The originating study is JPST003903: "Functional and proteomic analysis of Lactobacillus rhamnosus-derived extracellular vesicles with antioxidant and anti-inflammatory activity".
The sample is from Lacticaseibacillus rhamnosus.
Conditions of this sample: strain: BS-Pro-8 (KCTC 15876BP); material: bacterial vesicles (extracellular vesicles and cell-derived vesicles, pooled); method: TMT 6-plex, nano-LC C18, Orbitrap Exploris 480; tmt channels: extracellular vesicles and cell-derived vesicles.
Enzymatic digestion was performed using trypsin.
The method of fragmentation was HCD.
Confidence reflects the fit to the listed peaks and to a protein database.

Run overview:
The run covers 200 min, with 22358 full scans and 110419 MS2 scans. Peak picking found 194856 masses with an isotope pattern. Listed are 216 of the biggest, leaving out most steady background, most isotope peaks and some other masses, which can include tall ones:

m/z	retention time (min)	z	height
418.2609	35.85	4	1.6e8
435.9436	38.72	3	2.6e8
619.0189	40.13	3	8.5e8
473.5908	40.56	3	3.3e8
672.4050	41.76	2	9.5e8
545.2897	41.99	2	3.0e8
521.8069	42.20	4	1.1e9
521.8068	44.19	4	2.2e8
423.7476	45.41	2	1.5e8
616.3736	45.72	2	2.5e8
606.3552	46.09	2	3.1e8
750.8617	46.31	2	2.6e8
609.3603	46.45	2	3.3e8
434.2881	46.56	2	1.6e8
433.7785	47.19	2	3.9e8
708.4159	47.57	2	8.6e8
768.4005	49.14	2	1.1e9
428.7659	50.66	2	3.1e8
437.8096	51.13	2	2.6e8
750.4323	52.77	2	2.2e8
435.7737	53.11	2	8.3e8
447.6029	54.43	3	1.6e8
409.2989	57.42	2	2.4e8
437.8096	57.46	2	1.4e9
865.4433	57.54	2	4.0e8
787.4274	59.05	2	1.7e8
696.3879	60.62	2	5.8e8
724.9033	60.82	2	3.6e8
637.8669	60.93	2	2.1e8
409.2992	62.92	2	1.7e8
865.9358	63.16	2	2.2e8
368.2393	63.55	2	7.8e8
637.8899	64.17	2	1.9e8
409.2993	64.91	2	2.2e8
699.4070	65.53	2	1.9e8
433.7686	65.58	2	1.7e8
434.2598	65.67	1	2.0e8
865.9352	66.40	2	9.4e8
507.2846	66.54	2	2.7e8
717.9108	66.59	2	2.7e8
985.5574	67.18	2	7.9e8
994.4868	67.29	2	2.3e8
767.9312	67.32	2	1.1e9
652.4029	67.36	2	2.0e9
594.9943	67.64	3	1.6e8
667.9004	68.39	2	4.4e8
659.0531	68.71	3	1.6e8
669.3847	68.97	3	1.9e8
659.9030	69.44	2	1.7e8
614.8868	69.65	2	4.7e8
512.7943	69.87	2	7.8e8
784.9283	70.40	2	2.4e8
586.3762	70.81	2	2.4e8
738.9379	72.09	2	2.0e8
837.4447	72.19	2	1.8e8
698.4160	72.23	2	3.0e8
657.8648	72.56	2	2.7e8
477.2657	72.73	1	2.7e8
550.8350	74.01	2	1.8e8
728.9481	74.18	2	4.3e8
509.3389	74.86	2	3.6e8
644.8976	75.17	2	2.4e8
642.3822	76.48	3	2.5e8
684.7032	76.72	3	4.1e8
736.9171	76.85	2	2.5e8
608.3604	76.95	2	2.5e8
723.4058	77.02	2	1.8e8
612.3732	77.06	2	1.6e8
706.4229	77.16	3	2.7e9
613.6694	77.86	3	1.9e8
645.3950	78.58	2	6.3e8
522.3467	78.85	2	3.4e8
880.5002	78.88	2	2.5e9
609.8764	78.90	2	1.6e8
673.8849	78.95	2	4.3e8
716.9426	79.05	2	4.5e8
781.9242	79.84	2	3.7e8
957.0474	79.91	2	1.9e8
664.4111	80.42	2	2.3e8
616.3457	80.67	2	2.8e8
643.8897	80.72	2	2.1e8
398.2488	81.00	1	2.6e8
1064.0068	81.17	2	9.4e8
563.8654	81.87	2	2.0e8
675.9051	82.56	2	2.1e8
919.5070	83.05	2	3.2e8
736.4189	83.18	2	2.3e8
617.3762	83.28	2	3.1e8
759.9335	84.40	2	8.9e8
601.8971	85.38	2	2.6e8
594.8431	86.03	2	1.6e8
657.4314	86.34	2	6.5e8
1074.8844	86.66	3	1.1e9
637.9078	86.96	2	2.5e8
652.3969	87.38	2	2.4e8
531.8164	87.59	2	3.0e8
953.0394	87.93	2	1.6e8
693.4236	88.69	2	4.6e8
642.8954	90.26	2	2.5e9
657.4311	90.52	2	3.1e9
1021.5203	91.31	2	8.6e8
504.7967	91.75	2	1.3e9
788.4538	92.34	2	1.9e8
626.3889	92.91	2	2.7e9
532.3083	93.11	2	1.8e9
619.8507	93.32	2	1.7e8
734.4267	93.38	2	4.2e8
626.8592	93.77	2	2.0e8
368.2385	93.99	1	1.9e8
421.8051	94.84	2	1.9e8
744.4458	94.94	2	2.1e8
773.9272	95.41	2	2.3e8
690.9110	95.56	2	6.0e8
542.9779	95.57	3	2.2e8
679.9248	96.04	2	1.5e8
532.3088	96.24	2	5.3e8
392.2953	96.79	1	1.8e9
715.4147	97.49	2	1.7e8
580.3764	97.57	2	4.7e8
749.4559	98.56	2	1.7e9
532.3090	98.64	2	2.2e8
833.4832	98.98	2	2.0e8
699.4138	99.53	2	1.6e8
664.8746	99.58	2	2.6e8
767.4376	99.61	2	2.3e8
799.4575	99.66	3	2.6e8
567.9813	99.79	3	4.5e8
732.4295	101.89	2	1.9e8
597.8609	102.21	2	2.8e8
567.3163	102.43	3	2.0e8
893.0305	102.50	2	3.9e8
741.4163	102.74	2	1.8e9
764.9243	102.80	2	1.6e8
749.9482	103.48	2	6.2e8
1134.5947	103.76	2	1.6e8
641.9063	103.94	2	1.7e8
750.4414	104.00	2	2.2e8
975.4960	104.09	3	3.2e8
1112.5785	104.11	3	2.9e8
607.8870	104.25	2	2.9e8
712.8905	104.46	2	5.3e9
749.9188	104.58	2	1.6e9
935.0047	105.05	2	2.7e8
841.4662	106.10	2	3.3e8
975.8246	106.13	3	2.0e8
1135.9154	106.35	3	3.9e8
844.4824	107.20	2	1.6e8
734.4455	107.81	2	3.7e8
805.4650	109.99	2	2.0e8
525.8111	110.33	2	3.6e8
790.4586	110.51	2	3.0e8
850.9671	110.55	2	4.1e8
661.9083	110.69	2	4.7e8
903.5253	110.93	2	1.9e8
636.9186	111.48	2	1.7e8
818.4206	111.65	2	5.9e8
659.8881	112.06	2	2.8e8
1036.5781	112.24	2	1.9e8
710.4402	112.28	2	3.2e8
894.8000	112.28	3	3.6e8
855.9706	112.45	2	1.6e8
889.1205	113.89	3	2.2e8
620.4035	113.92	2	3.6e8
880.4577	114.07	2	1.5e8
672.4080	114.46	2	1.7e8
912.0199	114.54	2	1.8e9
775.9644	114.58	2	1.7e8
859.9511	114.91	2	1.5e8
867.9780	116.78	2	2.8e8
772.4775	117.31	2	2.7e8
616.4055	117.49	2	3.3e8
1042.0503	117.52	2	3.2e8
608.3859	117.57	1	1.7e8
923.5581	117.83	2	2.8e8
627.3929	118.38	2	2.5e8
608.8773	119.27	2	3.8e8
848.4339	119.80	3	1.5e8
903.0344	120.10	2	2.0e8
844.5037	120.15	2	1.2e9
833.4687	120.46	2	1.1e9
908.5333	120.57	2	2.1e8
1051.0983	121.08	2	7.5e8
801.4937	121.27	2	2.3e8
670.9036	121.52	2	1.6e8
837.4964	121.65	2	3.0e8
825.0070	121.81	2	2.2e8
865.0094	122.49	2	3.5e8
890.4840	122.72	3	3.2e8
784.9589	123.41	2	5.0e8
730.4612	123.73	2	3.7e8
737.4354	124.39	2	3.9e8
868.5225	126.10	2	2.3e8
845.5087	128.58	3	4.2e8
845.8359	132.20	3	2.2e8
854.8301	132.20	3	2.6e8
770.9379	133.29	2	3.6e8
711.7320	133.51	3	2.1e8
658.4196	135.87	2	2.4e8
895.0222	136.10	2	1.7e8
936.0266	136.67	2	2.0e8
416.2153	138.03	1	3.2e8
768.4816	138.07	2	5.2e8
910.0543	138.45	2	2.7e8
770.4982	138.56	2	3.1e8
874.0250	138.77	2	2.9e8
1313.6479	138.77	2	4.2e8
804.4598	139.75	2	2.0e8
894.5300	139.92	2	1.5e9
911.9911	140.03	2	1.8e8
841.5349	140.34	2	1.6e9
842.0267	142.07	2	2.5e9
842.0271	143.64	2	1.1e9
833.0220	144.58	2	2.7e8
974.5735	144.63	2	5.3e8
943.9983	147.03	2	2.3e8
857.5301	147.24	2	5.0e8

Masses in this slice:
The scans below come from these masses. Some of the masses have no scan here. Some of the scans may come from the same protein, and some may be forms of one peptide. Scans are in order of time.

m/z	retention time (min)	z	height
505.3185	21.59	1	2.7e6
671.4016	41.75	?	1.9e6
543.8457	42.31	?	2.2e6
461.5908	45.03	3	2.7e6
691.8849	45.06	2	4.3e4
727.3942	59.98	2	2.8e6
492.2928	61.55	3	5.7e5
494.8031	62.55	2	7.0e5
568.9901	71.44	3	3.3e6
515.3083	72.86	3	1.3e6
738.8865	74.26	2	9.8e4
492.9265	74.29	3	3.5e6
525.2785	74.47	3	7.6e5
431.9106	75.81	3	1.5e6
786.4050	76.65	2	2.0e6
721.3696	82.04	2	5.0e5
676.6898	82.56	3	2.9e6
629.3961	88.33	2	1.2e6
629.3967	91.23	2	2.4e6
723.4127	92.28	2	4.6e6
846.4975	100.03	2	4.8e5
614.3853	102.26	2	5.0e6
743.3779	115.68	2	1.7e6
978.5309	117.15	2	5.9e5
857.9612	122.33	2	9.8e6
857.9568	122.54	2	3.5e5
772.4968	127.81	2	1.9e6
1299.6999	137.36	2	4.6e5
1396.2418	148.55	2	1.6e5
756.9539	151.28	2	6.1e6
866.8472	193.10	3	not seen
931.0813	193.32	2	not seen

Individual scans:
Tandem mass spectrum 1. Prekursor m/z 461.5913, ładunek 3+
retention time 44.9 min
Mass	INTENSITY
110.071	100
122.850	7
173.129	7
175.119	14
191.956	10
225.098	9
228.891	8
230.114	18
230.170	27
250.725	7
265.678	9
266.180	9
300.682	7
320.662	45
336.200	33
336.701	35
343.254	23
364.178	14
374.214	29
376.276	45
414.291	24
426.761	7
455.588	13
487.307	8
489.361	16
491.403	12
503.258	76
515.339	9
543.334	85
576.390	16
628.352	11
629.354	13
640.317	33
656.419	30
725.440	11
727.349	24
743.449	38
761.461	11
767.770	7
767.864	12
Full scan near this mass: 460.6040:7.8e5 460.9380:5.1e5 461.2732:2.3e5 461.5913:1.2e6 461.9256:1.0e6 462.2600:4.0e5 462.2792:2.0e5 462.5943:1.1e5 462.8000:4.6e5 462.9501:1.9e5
Assigned peaks:
110.071 imm. H
175.119 y(1)+
225.098 int(SH)
230.170 cleaved tag
320.662 y(5)++
343.254 b(1)+
364.178 y(6)++
374.214 y(3)+
414.291 b(2)+
455.588 prec-H2O+++
503.258 y(4)+
515.339 a(3)+
543.334 b(3)+
640.317 y(5)+
656.419 b(4)+
725.440 b(5)-H2O+
727.349 y(6)+
743.449 b(5)+
Sequence: (+229.16)-IAELSHEQAR, 0.99

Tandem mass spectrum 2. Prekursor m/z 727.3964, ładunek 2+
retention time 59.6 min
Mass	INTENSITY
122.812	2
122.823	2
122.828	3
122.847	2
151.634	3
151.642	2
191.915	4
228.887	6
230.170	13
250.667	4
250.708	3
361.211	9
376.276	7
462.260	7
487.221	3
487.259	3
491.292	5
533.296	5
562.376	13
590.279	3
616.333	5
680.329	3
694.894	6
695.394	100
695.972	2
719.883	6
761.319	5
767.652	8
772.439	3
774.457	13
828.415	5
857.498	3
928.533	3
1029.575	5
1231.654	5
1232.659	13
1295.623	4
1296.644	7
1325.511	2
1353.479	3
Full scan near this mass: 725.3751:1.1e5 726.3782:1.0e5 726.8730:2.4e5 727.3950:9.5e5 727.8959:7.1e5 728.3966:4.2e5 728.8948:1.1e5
Assigned peaks:
230.170 cleaved tag
361.211 b(1)+
376.276 y(1)+
462.260 b(2)+
533.296 b(3)+
562.376 y(3)+
616.333 b(4)-CH4SO+
680.329 b(4)+
695.394 prec-CH4SO++
774.457 y(5)+
828.415 b(6)-CH4SO+
857.498 y(6)-CH4SO+
928.533 y(7)-CH4SO+
1029.575 y(8)-CH4SO+
Sequence: (+229.16)-MTAM(+15.99)PDSVK(+229.16), 0.99

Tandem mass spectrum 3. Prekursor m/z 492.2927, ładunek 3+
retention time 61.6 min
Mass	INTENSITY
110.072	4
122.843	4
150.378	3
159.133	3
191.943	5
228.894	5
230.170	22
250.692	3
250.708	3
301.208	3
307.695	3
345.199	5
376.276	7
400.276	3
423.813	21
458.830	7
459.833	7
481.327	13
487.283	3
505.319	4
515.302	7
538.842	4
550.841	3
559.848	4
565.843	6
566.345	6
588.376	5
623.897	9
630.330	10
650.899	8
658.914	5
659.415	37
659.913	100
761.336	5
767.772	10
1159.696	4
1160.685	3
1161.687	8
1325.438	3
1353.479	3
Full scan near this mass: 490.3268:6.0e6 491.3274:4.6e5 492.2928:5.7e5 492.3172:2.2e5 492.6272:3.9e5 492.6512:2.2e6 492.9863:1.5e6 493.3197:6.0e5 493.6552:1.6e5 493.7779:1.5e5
Assigned peaks:
230.170 cleaved tag
307.695 b(3)++
345.199 b(1)+
376.276 y(1)+
505.319 y(2)+
565.843 y(7)++
566.345 y(7)++ isotope
Sequence: (+229.16)-DIRNEIEK(+229.16), 0.90

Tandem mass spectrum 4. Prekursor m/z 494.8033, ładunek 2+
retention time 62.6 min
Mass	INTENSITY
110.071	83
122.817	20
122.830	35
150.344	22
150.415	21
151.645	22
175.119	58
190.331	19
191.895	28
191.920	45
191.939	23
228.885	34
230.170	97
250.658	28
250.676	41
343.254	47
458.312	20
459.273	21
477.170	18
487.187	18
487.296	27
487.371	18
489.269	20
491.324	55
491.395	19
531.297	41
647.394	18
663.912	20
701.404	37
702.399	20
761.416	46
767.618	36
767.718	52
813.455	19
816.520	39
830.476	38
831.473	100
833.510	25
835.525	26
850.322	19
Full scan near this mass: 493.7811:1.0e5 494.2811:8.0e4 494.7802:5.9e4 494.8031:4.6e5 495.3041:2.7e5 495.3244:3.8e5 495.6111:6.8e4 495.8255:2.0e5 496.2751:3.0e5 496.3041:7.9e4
Assigned peaks:
175.119 y(1)+
230.170 cleaved tag
458.312 y(4)+
531.297 b(3)+
701.404 b(5)+
Sequence: (+229.16)-TAELGLR, 0.35; or something unlisted, 0.65

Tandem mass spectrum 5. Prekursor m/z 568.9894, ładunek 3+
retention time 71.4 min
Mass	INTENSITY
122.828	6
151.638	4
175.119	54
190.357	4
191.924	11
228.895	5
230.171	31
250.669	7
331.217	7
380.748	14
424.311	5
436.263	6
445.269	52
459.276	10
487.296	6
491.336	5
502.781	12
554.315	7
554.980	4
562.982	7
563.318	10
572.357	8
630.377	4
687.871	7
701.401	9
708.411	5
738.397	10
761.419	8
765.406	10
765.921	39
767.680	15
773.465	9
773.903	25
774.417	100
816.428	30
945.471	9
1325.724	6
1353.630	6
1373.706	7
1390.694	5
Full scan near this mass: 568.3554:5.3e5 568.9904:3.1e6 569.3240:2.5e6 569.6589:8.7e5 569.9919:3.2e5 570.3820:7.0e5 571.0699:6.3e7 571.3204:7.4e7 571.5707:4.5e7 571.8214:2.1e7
Assigned peaks:
175.119 y(1)+
230.171 cleaved tag
331.217 b(1)+
380.748 y(4)++
436.263 y(5)-H2O++
445.269 y(5)++
459.276 b(2)+
502.781 y(6)++
562.982 prec-H2O+++
563.318 prec-NH3+++
572.357 b(3)+
630.377 y(3)-NH3+
687.871 y(9)++
701.401 b(4)+
708.411 b(8)++
765.921 b(9)++
816.428 b(5)+
945.471 b(6)+
Sequence: (+229.16)-TQLEDELK(+229.16)DR, 0.99

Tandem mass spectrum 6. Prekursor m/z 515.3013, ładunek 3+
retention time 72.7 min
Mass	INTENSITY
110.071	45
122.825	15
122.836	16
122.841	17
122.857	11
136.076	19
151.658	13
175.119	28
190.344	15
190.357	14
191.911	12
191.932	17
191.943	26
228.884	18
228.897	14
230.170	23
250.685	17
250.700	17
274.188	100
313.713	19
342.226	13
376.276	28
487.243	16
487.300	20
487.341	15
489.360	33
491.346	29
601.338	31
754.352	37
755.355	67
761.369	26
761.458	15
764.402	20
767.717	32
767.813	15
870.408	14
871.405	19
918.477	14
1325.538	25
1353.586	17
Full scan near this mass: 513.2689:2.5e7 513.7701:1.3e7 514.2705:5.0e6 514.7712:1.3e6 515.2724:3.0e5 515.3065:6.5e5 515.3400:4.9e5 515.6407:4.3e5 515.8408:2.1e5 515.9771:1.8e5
Assigned peaks:
110.071 imm. H
136.076 imm. Y
230.170 cleaved tag
313.713 y(3)++
342.226 y(4)++
376.276 y(1)+
489.360 y(2)+
601.338 b(3)+
764.402 b(4)+
918.477 b(6)+
Sequence: (+229.16)-ELEYPGHIK(+229.16), 0.99

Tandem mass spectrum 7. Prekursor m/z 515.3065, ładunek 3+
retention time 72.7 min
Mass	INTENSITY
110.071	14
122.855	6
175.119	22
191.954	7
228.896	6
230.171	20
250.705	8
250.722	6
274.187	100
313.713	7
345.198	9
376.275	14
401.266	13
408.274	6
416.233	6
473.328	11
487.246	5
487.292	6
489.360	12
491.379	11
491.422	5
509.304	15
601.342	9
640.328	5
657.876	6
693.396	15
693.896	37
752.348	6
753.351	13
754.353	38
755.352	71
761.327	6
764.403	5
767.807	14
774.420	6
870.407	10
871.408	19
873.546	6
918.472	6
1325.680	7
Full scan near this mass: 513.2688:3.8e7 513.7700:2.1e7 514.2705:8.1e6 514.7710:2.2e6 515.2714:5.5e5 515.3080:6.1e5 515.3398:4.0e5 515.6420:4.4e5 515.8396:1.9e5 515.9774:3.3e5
The same precursor as scan 6 and at about the same time. The peaks in common include scan 6's b(3)+, b(4)+, b(6)+, y(1)+, y(2)+ and y(3)++.
Assigned peaks:
110.071 imm. H
230.171 cleaved tag
313.713 y(3)++
376.275 y(1)+
489.360 y(2)+
601.342 b(3)+
764.403 b(4)+
918.472 b(6)+
Sequence: (+229.16)-ELEYPGHIK(+229.16), 0.90

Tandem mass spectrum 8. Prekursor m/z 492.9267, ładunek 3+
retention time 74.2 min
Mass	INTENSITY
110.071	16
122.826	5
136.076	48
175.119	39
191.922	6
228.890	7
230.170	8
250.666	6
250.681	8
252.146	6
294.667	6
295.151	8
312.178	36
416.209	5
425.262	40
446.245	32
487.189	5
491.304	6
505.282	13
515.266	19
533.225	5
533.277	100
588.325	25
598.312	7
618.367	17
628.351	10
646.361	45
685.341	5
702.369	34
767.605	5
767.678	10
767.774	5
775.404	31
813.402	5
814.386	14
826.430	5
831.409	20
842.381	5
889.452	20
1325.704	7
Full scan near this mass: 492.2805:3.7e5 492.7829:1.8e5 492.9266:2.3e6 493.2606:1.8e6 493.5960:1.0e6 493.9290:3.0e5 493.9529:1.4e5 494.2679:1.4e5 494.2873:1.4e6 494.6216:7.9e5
Assigned peaks:
110.071 imm. H
136.076 imm. Y
175.119 y(1)+
230.170 cleaved tag
294.667 y(4)++
295.151 y(2)-NH3+
312.178 y(2)+
416.209 y(6)++
425.262 y(3)+
446.245 b(2)+
505.282 a(3)+
515.266 b(3)-H2O+
533.277 b(3)+
588.325 y(4)+
618.367 a(4)+
628.351 b(4)-H2O+
646.361 b(4)+
685.341 y(5)-NH3+
702.369 y(5)+
775.404 b(5)+
813.402 y(6)-H2O+
814.386 y(6)-NH3+
831.409 y(6)+
889.452 b(6)+
Sequence: (+229.16)-SESLENYLHR, 0.99

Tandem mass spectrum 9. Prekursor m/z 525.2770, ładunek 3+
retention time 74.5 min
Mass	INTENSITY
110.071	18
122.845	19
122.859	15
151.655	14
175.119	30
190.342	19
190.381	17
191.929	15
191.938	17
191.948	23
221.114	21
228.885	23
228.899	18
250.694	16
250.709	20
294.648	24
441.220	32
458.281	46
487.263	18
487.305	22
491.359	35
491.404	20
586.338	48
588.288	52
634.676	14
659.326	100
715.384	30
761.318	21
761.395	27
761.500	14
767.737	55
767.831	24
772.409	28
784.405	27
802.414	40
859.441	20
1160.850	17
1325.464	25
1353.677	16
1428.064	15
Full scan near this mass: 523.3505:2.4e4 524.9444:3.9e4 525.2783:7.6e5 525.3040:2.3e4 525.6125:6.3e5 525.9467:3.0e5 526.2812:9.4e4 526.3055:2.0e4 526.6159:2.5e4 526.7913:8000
Assigned peaks:
110.071 imm. H
175.119 y(1)+
221.114 y(3)++
294.648 y(4)++
441.220 y(3)+
458.281 b(2)+
586.338 b(3)+
588.288 y(4)+
659.326 y(5)+
715.384 b(4)+
772.409 y(6)+
784.405 b(5)-H2O+
802.414 b(5)+
859.441 y(7)+
Sequence: (+229.16)-LDQESLAFHER, 0.99

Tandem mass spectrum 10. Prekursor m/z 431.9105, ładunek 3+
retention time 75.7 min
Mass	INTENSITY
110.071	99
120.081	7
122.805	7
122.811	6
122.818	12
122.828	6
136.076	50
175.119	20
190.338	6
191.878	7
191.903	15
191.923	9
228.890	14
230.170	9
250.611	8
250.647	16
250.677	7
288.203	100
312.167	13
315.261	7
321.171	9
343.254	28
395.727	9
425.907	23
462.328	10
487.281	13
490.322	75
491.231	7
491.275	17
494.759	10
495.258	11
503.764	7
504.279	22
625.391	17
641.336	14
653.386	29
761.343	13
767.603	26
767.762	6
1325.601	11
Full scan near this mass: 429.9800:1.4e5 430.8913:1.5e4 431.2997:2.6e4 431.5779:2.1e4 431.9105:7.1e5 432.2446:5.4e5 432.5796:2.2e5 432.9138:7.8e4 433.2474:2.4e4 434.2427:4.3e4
Assigned peaks:
110.071 imm. H
120.081 imm. F
136.076 imm. Y
175.119 y(1)+
230.170 cleaved tag
288.203 y(2)+
312.167 y(5)-H2O++
315.261 a(1)+
321.171 y(5)++
343.254 b(1)+
395.727 b(4)++
425.907 prec-H2O+++
462.328 a(2)+
490.322 b(2)+
494.759 b(6)-H2O++
495.258 b(6)-H2O++ isotope
503.764 b(6)++
504.279 y(4)+
625.391 a(3)+
641.336 y(5)+
653.386 b(3)+
Sequence: (+229.16)-LFYHTDIR, 0.90

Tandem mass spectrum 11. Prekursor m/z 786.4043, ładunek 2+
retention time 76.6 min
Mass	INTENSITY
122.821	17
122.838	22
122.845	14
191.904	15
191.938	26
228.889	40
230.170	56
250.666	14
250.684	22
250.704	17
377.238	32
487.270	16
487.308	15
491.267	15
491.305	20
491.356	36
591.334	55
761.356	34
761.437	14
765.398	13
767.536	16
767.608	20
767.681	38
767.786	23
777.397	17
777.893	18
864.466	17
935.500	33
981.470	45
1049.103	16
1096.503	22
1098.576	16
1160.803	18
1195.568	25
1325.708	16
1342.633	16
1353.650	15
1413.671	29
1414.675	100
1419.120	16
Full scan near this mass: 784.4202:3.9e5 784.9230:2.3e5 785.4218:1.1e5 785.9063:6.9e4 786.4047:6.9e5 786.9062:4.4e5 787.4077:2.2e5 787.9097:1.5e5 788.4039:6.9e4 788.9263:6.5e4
Assigned peaks:
230.170 cleaved tag
377.238 b(1)+
591.334 b(3)+
765.398 b(5)+
777.397 prec-H2O++
777.893 prec-NH3++
864.466 b(6)+
935.500 b(7)+
981.470 y(10)+
1096.503 y(11)+
1098.576 b(8)+
1195.568 y(12)+
Sequence: (+229.16)-FVDSSVAYQGGGR, 0.99

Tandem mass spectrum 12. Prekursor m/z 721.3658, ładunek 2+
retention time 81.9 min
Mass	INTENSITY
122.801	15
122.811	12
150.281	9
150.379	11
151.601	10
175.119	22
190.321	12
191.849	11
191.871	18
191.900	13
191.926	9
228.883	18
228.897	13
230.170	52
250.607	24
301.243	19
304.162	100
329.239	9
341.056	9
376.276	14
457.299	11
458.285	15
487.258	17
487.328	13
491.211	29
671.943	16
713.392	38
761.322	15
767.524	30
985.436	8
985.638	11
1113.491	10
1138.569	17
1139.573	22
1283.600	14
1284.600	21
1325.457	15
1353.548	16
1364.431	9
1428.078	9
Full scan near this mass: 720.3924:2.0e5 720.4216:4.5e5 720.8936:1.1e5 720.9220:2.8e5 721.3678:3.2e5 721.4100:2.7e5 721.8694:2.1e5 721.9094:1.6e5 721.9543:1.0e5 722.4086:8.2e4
Assigned peaks:
175.119 y(1)+
230.170 cleaved tag
301.243 a(1)+
304.162 y(2)+
329.239 b(1)+
457.299 b(2)+
985.436 y(8)+
1113.491 y(9)+
1138.569 b(8)+
1139.573 b(8)+ isotope
Sequence: (+229.16)-VQQFGSFDER, 0.55; or something unlisted, 0.45

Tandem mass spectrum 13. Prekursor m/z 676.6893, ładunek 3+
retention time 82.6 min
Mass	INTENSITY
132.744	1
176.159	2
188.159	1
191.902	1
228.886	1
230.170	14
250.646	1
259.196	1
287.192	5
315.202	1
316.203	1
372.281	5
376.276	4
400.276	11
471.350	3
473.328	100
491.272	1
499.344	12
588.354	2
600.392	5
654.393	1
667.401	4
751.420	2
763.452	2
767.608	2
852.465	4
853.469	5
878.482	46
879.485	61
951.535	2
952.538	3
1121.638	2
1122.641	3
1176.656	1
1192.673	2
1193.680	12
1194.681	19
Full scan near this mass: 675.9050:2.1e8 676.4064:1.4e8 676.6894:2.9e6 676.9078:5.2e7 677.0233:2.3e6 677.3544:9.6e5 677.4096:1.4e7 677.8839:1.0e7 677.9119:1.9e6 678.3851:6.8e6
Assigned peaks:
230.170 cleaved tag
Sequence: (+229.16)-TQILDQTQSELTHER, 0.60; or something unlisted, 0.40

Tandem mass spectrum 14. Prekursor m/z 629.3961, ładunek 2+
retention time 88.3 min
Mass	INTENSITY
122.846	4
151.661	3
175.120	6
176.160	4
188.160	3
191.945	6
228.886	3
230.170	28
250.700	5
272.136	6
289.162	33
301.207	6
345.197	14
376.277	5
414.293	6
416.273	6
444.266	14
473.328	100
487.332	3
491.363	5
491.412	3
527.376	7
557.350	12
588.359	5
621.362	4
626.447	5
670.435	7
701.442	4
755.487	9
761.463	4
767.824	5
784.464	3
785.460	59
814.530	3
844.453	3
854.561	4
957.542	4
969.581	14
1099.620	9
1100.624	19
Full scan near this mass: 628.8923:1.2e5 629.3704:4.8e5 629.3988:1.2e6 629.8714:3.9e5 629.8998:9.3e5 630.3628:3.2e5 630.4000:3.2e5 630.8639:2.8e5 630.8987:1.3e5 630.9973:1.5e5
Assigned peaks:
230.170 cleaved tag
345.197 b(1)+
376.277 y(1)+
416.273 a(2)+
444.266 b(2)+
473.328 y(2)+
557.350 b(3)+
588.359 y(3)+
670.435 b(4)+
701.442 y(4)+
785.460 b(5)+
814.530 y(5)+
Sequence: (+229.16)-DVILDPK(+229.16), 0.65; or (+229.16)-DVIIDPK(+229.16), 0.35

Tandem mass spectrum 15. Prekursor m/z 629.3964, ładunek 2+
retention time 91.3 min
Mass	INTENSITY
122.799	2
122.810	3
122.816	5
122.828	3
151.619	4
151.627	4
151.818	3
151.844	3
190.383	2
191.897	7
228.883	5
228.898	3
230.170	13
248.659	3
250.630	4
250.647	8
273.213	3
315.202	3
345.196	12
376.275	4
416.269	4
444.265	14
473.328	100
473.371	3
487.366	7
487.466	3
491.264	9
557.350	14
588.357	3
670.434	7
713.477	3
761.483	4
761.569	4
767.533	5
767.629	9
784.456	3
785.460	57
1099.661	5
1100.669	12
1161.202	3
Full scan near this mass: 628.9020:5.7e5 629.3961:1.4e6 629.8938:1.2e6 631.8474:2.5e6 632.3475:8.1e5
Assigned peaks:
230.170 cleaved tag
345.196 b(1)+
376.275 y(1)+
416.269 a(2)+
444.265 b(2)+
473.328 y(2)+
557.350 b(3)+
588.357 y(3)+
670.434 b(4)+
785.460 b(5)+
Sequence: (+229.16)-DVILDPK(+229.16), 0.65; or (+229.16)-DVIIDPK(+229.16), 0.35

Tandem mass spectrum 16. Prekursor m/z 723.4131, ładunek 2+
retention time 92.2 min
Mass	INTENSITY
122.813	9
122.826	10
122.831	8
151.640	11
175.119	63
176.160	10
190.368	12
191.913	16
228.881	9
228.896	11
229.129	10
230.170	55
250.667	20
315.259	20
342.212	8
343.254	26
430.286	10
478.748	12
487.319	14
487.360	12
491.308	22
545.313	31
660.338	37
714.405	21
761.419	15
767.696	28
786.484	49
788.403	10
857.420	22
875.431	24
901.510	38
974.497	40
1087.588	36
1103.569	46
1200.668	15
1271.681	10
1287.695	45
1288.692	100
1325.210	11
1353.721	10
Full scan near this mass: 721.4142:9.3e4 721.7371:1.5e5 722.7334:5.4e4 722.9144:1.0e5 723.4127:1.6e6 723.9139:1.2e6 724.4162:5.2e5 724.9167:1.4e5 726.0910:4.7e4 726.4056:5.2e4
Assigned peaks:
175.119 y(1)+
229.129 y(2)-NH3+
230.170 cleaved tag
315.259 a(1)+
342.212 y(3)-NH3+
343.254 b(1)+
430.286 b(2)+
545.313 b(3)+
660.338 b(4)+
714.405 prec-H2O++
786.484 y(7)+
788.403 b(5)+
857.420 b(6)-H2O+
875.431 b(6)+
901.510 y(8)+
974.497 b(7)+
1087.588 b(8)+
1103.569 y(10)+
1200.668 b(9)+
Sequence: (+229.16)-LSDDQSVILAR, 0.99

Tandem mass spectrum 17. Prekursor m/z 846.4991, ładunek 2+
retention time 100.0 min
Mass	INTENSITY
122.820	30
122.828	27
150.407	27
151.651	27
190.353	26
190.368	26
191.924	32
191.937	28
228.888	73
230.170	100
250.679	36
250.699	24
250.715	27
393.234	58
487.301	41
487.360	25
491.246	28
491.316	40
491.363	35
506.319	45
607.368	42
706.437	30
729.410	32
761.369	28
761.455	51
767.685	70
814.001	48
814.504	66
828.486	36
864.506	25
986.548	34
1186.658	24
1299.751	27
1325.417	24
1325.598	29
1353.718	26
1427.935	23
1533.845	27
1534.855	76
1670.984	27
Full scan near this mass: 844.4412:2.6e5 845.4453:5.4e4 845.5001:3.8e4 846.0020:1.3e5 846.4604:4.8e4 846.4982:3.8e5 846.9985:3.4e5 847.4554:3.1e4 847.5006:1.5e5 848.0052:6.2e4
Assigned peaks: no assignments
Sequence: unknown

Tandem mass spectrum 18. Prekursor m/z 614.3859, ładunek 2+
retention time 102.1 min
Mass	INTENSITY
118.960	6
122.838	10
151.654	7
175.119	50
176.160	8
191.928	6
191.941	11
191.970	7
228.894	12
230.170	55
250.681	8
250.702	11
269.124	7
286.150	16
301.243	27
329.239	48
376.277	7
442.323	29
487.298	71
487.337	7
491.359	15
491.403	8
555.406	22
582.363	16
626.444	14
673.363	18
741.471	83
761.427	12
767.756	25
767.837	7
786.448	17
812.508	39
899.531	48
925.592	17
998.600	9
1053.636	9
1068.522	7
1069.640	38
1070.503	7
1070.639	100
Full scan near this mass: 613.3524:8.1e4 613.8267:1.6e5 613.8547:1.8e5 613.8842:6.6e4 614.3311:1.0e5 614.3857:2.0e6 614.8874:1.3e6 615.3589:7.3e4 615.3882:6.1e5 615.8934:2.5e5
Assigned peaks:
175.119 y(1)+
230.170 cleaved tag
286.150 y(2)-NH3+
301.243 a(1)+
329.239 b(1)+
442.323 b(2)+
487.298 y(4)+
555.406 b(3)+
626.444 b(4)+
673.363 y(6)+
741.471 b(5)+
786.448 y(7)+
812.508 b(6)+
899.531 y(8)+
925.592 b(7)+
Sequence: (+229.16)-VLIADAIQR, 0.99

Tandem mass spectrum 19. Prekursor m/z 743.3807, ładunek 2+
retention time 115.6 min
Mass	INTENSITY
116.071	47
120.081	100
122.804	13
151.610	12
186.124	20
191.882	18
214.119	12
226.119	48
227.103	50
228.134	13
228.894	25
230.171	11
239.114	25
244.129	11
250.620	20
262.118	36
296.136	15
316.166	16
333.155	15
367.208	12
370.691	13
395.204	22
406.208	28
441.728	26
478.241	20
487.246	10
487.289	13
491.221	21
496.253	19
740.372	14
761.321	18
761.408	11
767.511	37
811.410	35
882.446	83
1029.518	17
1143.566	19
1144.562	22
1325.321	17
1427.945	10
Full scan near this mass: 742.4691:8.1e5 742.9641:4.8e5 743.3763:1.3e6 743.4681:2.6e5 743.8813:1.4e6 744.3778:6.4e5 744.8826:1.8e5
Assigned peaks:
116.071 y(1)+
120.081 imm. F
186.124 int(NV-CO)
214.119 int(NV)
226.119 y(2)-H2O+
227.103 y(2)-NH3+
228.134 int(VQ)
239.114 b(2)+
244.129 y(2)+
262.118 int(FN)
296.136 b(3)+
316.166 int(PFA)
333.155 int(AFN)
367.208 a(4)+
370.691 b(7)++
395.204 b(4)+
406.208 b(8)++
441.728 b(9)++
478.241 b(5)-H2O+
496.253 b(5)+
740.372 b(7)+
811.410 b(8)+
882.446 b(9)+
1029.518 b(10)+
1143.566 b(11)+
1144.562 b(11)+ isotope
Sequence: THGVTPFAAFNVQP, 0.99

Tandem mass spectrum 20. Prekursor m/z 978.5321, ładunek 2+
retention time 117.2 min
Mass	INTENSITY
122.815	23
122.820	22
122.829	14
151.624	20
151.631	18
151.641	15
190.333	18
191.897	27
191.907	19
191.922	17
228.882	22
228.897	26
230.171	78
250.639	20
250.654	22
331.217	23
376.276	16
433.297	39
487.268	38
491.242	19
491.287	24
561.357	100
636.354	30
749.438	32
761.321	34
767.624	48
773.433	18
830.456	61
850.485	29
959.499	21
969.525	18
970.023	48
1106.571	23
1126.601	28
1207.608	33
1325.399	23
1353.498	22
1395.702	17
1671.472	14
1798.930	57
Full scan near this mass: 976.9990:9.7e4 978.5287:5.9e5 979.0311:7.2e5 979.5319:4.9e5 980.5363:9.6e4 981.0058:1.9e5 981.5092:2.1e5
Assigned peaks:
230.171 cleaved tag
331.217 b(1)+
376.276 y(1)+
433.297 y(2)+
561.357 y(4)+
636.354 b(4)+
749.438 b(5)+
773.433 y(6)+
830.456 y(7)+
850.485 b(6)+
959.499 y(8)+
969.525 prec-H2O++
970.023 prec-NH3++
1106.571 y(9)+
1126.601 b(8)+
1207.608 y(10)+
1395.702 b(11)+
Sequence: (+229.16)-TGTFITFEGPDGAGK(+229.16), 0.99

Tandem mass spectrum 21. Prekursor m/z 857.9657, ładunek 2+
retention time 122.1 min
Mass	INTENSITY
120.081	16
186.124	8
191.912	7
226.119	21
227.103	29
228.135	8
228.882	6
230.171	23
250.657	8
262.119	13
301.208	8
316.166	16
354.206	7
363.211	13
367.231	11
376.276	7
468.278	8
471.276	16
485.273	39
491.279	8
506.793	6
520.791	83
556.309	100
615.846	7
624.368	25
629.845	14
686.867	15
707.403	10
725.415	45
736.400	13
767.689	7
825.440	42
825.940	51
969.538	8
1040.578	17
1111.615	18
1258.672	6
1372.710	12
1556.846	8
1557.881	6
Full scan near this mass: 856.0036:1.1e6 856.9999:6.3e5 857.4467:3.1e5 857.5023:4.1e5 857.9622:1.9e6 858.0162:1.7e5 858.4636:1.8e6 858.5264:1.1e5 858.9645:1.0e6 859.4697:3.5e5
Against scan 19, the neutral mass is about 229.17 Da heavier. Moved by the same mass, divided by the ion's charge: that scan's b(2)+ to 468.278, b(4)+ to 624.368, b(5)+ to 725.415, b(7)+ to 969.538, b(7)++ to 485.273.
Assigned peaks:
120.081 imm. F
226.119 y(2)-H2O+
227.103 y(2)-NH3+
228.135 int(VQ)
230.171 cleaved tag
262.119 int(FN)
316.166 int(PFA)
468.278 b(2)+
485.273 b(7)++
520.791 b(8)++
556.309 b(9)++
624.368 b(4)+
629.845 b(10)++
686.867 b(11)++
707.403 b(5)-H2O+
725.415 b(5)+
736.400 b(12)++
969.538 b(7)+
1040.578 b(8)+
1111.615 b(9)+
1258.672 b(10)+
Sequence: (+229.16)-THGVTPFAAFNVQP, 0.98

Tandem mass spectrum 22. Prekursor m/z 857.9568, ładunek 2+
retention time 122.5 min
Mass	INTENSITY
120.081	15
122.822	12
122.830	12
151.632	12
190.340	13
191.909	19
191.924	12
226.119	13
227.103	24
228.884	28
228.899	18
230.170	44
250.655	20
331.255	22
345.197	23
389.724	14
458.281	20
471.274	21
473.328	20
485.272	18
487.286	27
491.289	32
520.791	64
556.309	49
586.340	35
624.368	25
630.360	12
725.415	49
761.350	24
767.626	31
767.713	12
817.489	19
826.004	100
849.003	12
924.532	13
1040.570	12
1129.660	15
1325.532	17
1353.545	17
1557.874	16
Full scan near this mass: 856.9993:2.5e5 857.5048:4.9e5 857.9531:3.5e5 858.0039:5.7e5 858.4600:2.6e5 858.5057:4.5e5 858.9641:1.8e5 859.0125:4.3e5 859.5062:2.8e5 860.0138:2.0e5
The same precursor as scan 21 and at about the same time. Shared peaks include scan 21's b(4)+, b(5)+, b(7)++, b(8)+, b(8)++ and b(9)++.
Assigned peaks:
120.081 imm. F
226.119 y(2)-H2O+
227.103 y(2)-NH3+
230.170 cleaved tag
485.272 b(7)++
520.791 b(8)++
556.309 b(9)++
624.368 b(4)+
725.415 b(5)+
1040.570 b(8)+
Sequence: (+229.16)-THGVTPFAAFNVQP, 0.90

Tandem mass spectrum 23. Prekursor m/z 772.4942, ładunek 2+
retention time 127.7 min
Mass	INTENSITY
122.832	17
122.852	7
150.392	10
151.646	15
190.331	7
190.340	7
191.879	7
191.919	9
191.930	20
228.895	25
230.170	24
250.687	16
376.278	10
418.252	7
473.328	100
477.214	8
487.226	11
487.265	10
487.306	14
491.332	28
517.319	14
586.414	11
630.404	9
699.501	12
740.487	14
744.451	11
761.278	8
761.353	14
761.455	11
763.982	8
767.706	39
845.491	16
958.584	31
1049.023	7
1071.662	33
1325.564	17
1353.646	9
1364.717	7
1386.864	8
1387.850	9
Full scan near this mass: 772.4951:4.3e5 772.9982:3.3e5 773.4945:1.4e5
Assigned peaks:
230.170 cleaved tag
376.278 y(1)+
418.252 b(2)+
473.328 y(2)+
517.319 b(3)+
586.414 y(3)+
630.404 b(4)+
699.501 y(4)+
744.451 b(5)+
763.982 prec-NH3++
845.491 b(6)+
958.584 b(7)+
1071.662 b(8)+
Sequence: (+229.16)-TSVLNTLIPK(+229.16), 0.99

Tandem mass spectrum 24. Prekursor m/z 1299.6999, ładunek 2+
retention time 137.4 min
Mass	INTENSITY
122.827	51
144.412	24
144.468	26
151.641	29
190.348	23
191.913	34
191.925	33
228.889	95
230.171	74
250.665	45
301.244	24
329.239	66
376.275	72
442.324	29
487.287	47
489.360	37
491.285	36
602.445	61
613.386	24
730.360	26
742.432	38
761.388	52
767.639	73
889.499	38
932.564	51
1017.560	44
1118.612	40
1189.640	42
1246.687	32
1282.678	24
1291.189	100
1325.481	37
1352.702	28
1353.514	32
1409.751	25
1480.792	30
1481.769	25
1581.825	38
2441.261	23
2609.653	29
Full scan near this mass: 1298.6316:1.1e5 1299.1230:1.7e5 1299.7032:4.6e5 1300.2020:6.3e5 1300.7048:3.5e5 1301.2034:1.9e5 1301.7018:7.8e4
Assigned peaks:
230.171 cleaved tag
301.244 a(1)+
329.239 b(1)+
376.275 y(1)+
442.324 b(2)+
489.360 y(2)+
602.445 y(3)+
613.386 b(4)+
742.432 b(5)+
889.499 b(6)+
932.564 y(7)+
1017.560 b(7)+
1118.612 b(8)+
1189.640 b(9)+
1246.687 y(10)+
1291.189 prec-NH3++
1352.702 b(10)+
1409.751 y(11)+
1480.792 y(12)+
1581.825 y(13)+
Sequence: (+229.16)-VLGNEFQTAYENAGGTDILK(+229.16), 0.99

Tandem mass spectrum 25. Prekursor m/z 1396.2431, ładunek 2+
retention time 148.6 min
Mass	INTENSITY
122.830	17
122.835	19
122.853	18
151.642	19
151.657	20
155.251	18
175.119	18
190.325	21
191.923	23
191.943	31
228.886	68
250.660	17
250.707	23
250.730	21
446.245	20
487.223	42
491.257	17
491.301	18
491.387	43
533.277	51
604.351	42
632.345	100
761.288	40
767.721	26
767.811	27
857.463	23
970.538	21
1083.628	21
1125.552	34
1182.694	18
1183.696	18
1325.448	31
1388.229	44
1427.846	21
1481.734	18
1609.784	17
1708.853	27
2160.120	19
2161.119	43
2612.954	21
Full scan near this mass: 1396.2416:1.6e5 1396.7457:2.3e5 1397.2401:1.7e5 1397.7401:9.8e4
Assigned peaks:
175.119 y(1)+
446.245 b(2)+
533.277 b(3)+
604.351 a(4)+
632.345 b(4)+
857.463 b(6)+
970.538 b(7)+
1083.628 b(8)+
1125.552 y(10)+
1182.694 b(9)+
1183.696 b(9)+ isotope
1481.734 y(13)+
1609.784 y(14)+
1708.853 y(15)+
2160.120 y(19)+
2161.119 y(19)+ isotope
Sequence: (+229.16)-SESVPQLLVQQLDQTTFAESSVR, 0.90

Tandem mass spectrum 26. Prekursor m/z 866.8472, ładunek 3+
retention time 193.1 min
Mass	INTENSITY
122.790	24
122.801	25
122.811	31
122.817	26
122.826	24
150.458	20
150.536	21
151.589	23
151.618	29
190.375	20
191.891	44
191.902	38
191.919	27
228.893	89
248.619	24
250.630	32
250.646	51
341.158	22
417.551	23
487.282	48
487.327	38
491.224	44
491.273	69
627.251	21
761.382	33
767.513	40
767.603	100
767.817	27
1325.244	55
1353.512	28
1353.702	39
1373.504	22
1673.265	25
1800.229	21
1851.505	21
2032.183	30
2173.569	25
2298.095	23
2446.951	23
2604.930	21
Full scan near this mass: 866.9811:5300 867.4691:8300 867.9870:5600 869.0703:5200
Assigned peaks: no assignments
Sequence: unknown

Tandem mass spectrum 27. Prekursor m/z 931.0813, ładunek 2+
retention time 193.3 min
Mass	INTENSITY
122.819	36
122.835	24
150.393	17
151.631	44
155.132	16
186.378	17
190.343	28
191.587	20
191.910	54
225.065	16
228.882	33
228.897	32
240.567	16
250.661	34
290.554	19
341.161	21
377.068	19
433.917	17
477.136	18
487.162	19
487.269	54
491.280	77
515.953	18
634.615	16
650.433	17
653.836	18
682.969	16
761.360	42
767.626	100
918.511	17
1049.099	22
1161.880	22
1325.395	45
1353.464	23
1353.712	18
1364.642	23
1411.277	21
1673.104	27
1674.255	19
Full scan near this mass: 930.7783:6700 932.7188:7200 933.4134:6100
Assigned peaks: no assignments
Sequence: no confident match

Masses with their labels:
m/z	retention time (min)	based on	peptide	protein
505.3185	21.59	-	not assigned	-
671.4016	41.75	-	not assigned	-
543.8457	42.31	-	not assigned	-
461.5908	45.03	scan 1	(+229.16)-IAELSHEQAR	rny
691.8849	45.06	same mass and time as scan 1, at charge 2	(+229.16)-IAELSHEQAR	rny
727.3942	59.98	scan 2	(+229.16)-MTAM(+15.99)PDSVK(+229.16)	Uncharacterized protein (A0A508YU59)
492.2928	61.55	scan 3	(+229.16)-DIRNEIEK(+229.16)	rny
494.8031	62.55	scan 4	(+229.16)-TAELGLR (only a guess)	GGDEF domain-containing protein (A0A7Y7QDD4), if the peptide is right
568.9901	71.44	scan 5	(+229.16)-TQLEDELK(+229.16)DR	rny
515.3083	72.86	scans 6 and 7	(+229.16)-ELEYPGHIK(+229.16)	rny
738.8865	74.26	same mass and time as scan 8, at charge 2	(+229.16)-SESLENYLHR	rny
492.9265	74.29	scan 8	(+229.16)-SESLENYLHR	rny
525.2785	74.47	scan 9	(+229.16)-LDQESLAFHER	tmk
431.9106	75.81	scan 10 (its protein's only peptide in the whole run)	(+229.16)-LFYHTDIR	plsY (rests on one peptide)
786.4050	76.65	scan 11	(+229.16)-FVDSSVAYQGGGR	tmk
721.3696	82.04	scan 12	(+229.16)-VQQFGSFDER (uncertain)	GGDEF domain-containing protein (A0A7Y7QDD4), if the peptide is right
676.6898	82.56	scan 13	(+229.16)-TQILDQTQSELTHER (uncertain)	rny, if the peptide is right
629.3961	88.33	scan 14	(+229.16)-DVILDPK(+229.16) (I or L uncertain)	tmk
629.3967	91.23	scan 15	(+229.16)-DVILDPK(+229.16) (I or L uncertain)	tmk
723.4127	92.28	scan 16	(+229.16)-LSDDQSVILAR	rny
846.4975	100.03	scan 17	not assigned	-
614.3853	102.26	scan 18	(+229.16)-VLIADAIQR	rny
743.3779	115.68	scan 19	THGVTPFAAFNVQP	Uncharacterized protein (A0A508YU59)
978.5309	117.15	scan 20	(+229.16)-TGTFITFEGPDGAGK(+229.16)	tmk
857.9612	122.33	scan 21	(+229.16)-THGVTPFAAFNVQP	Uncharacterized protein (A0A508YU59)
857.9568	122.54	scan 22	(+229.16)-THGVTPFAAFNVQP	Uncharacterized protein (A0A508YU59)
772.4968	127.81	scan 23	(+229.16)-TSVLNTLIPK(+229.16)	tmk
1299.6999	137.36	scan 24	(+229.16)-VLGNEFQTAYENAGGTDILK(+229.16)	Uncharacterized protein (A0A508YU59)
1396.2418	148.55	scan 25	(+229.16)-SESVPQLLVQQLDQTTFAESSVR	Uncharacterized protein (A0A508YU59)
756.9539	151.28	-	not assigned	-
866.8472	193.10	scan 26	not assigned	-
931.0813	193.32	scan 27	not assigned	-

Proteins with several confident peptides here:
- Scans 1, 3, 5, 6, 7, 8, 16 and 18: 7 peptides of Ribonuclease Y (rny, A0A2A5L6W0). These scans cover residues 74-83, 150-159, 195-203, 438-447 and 482-509 of its 523 residues. Scan 13 may belong here too.
- Scans 2, 19, 21, 22, 24 and 25: 4 peptides of Uncharacterized protein (E6L36_05315, A0A508YU59). These scans cover residues 6-25, 44-75 and 178-191 of its 191 residues.
- Scans 9, 11, 14, 15, 20 and 23: 5 peptides of Thymidylate kinase (tmk, A0A508Z627). These scans cover residues 2-26, 52-58, 98-110 and 159-169 of its 215 residues.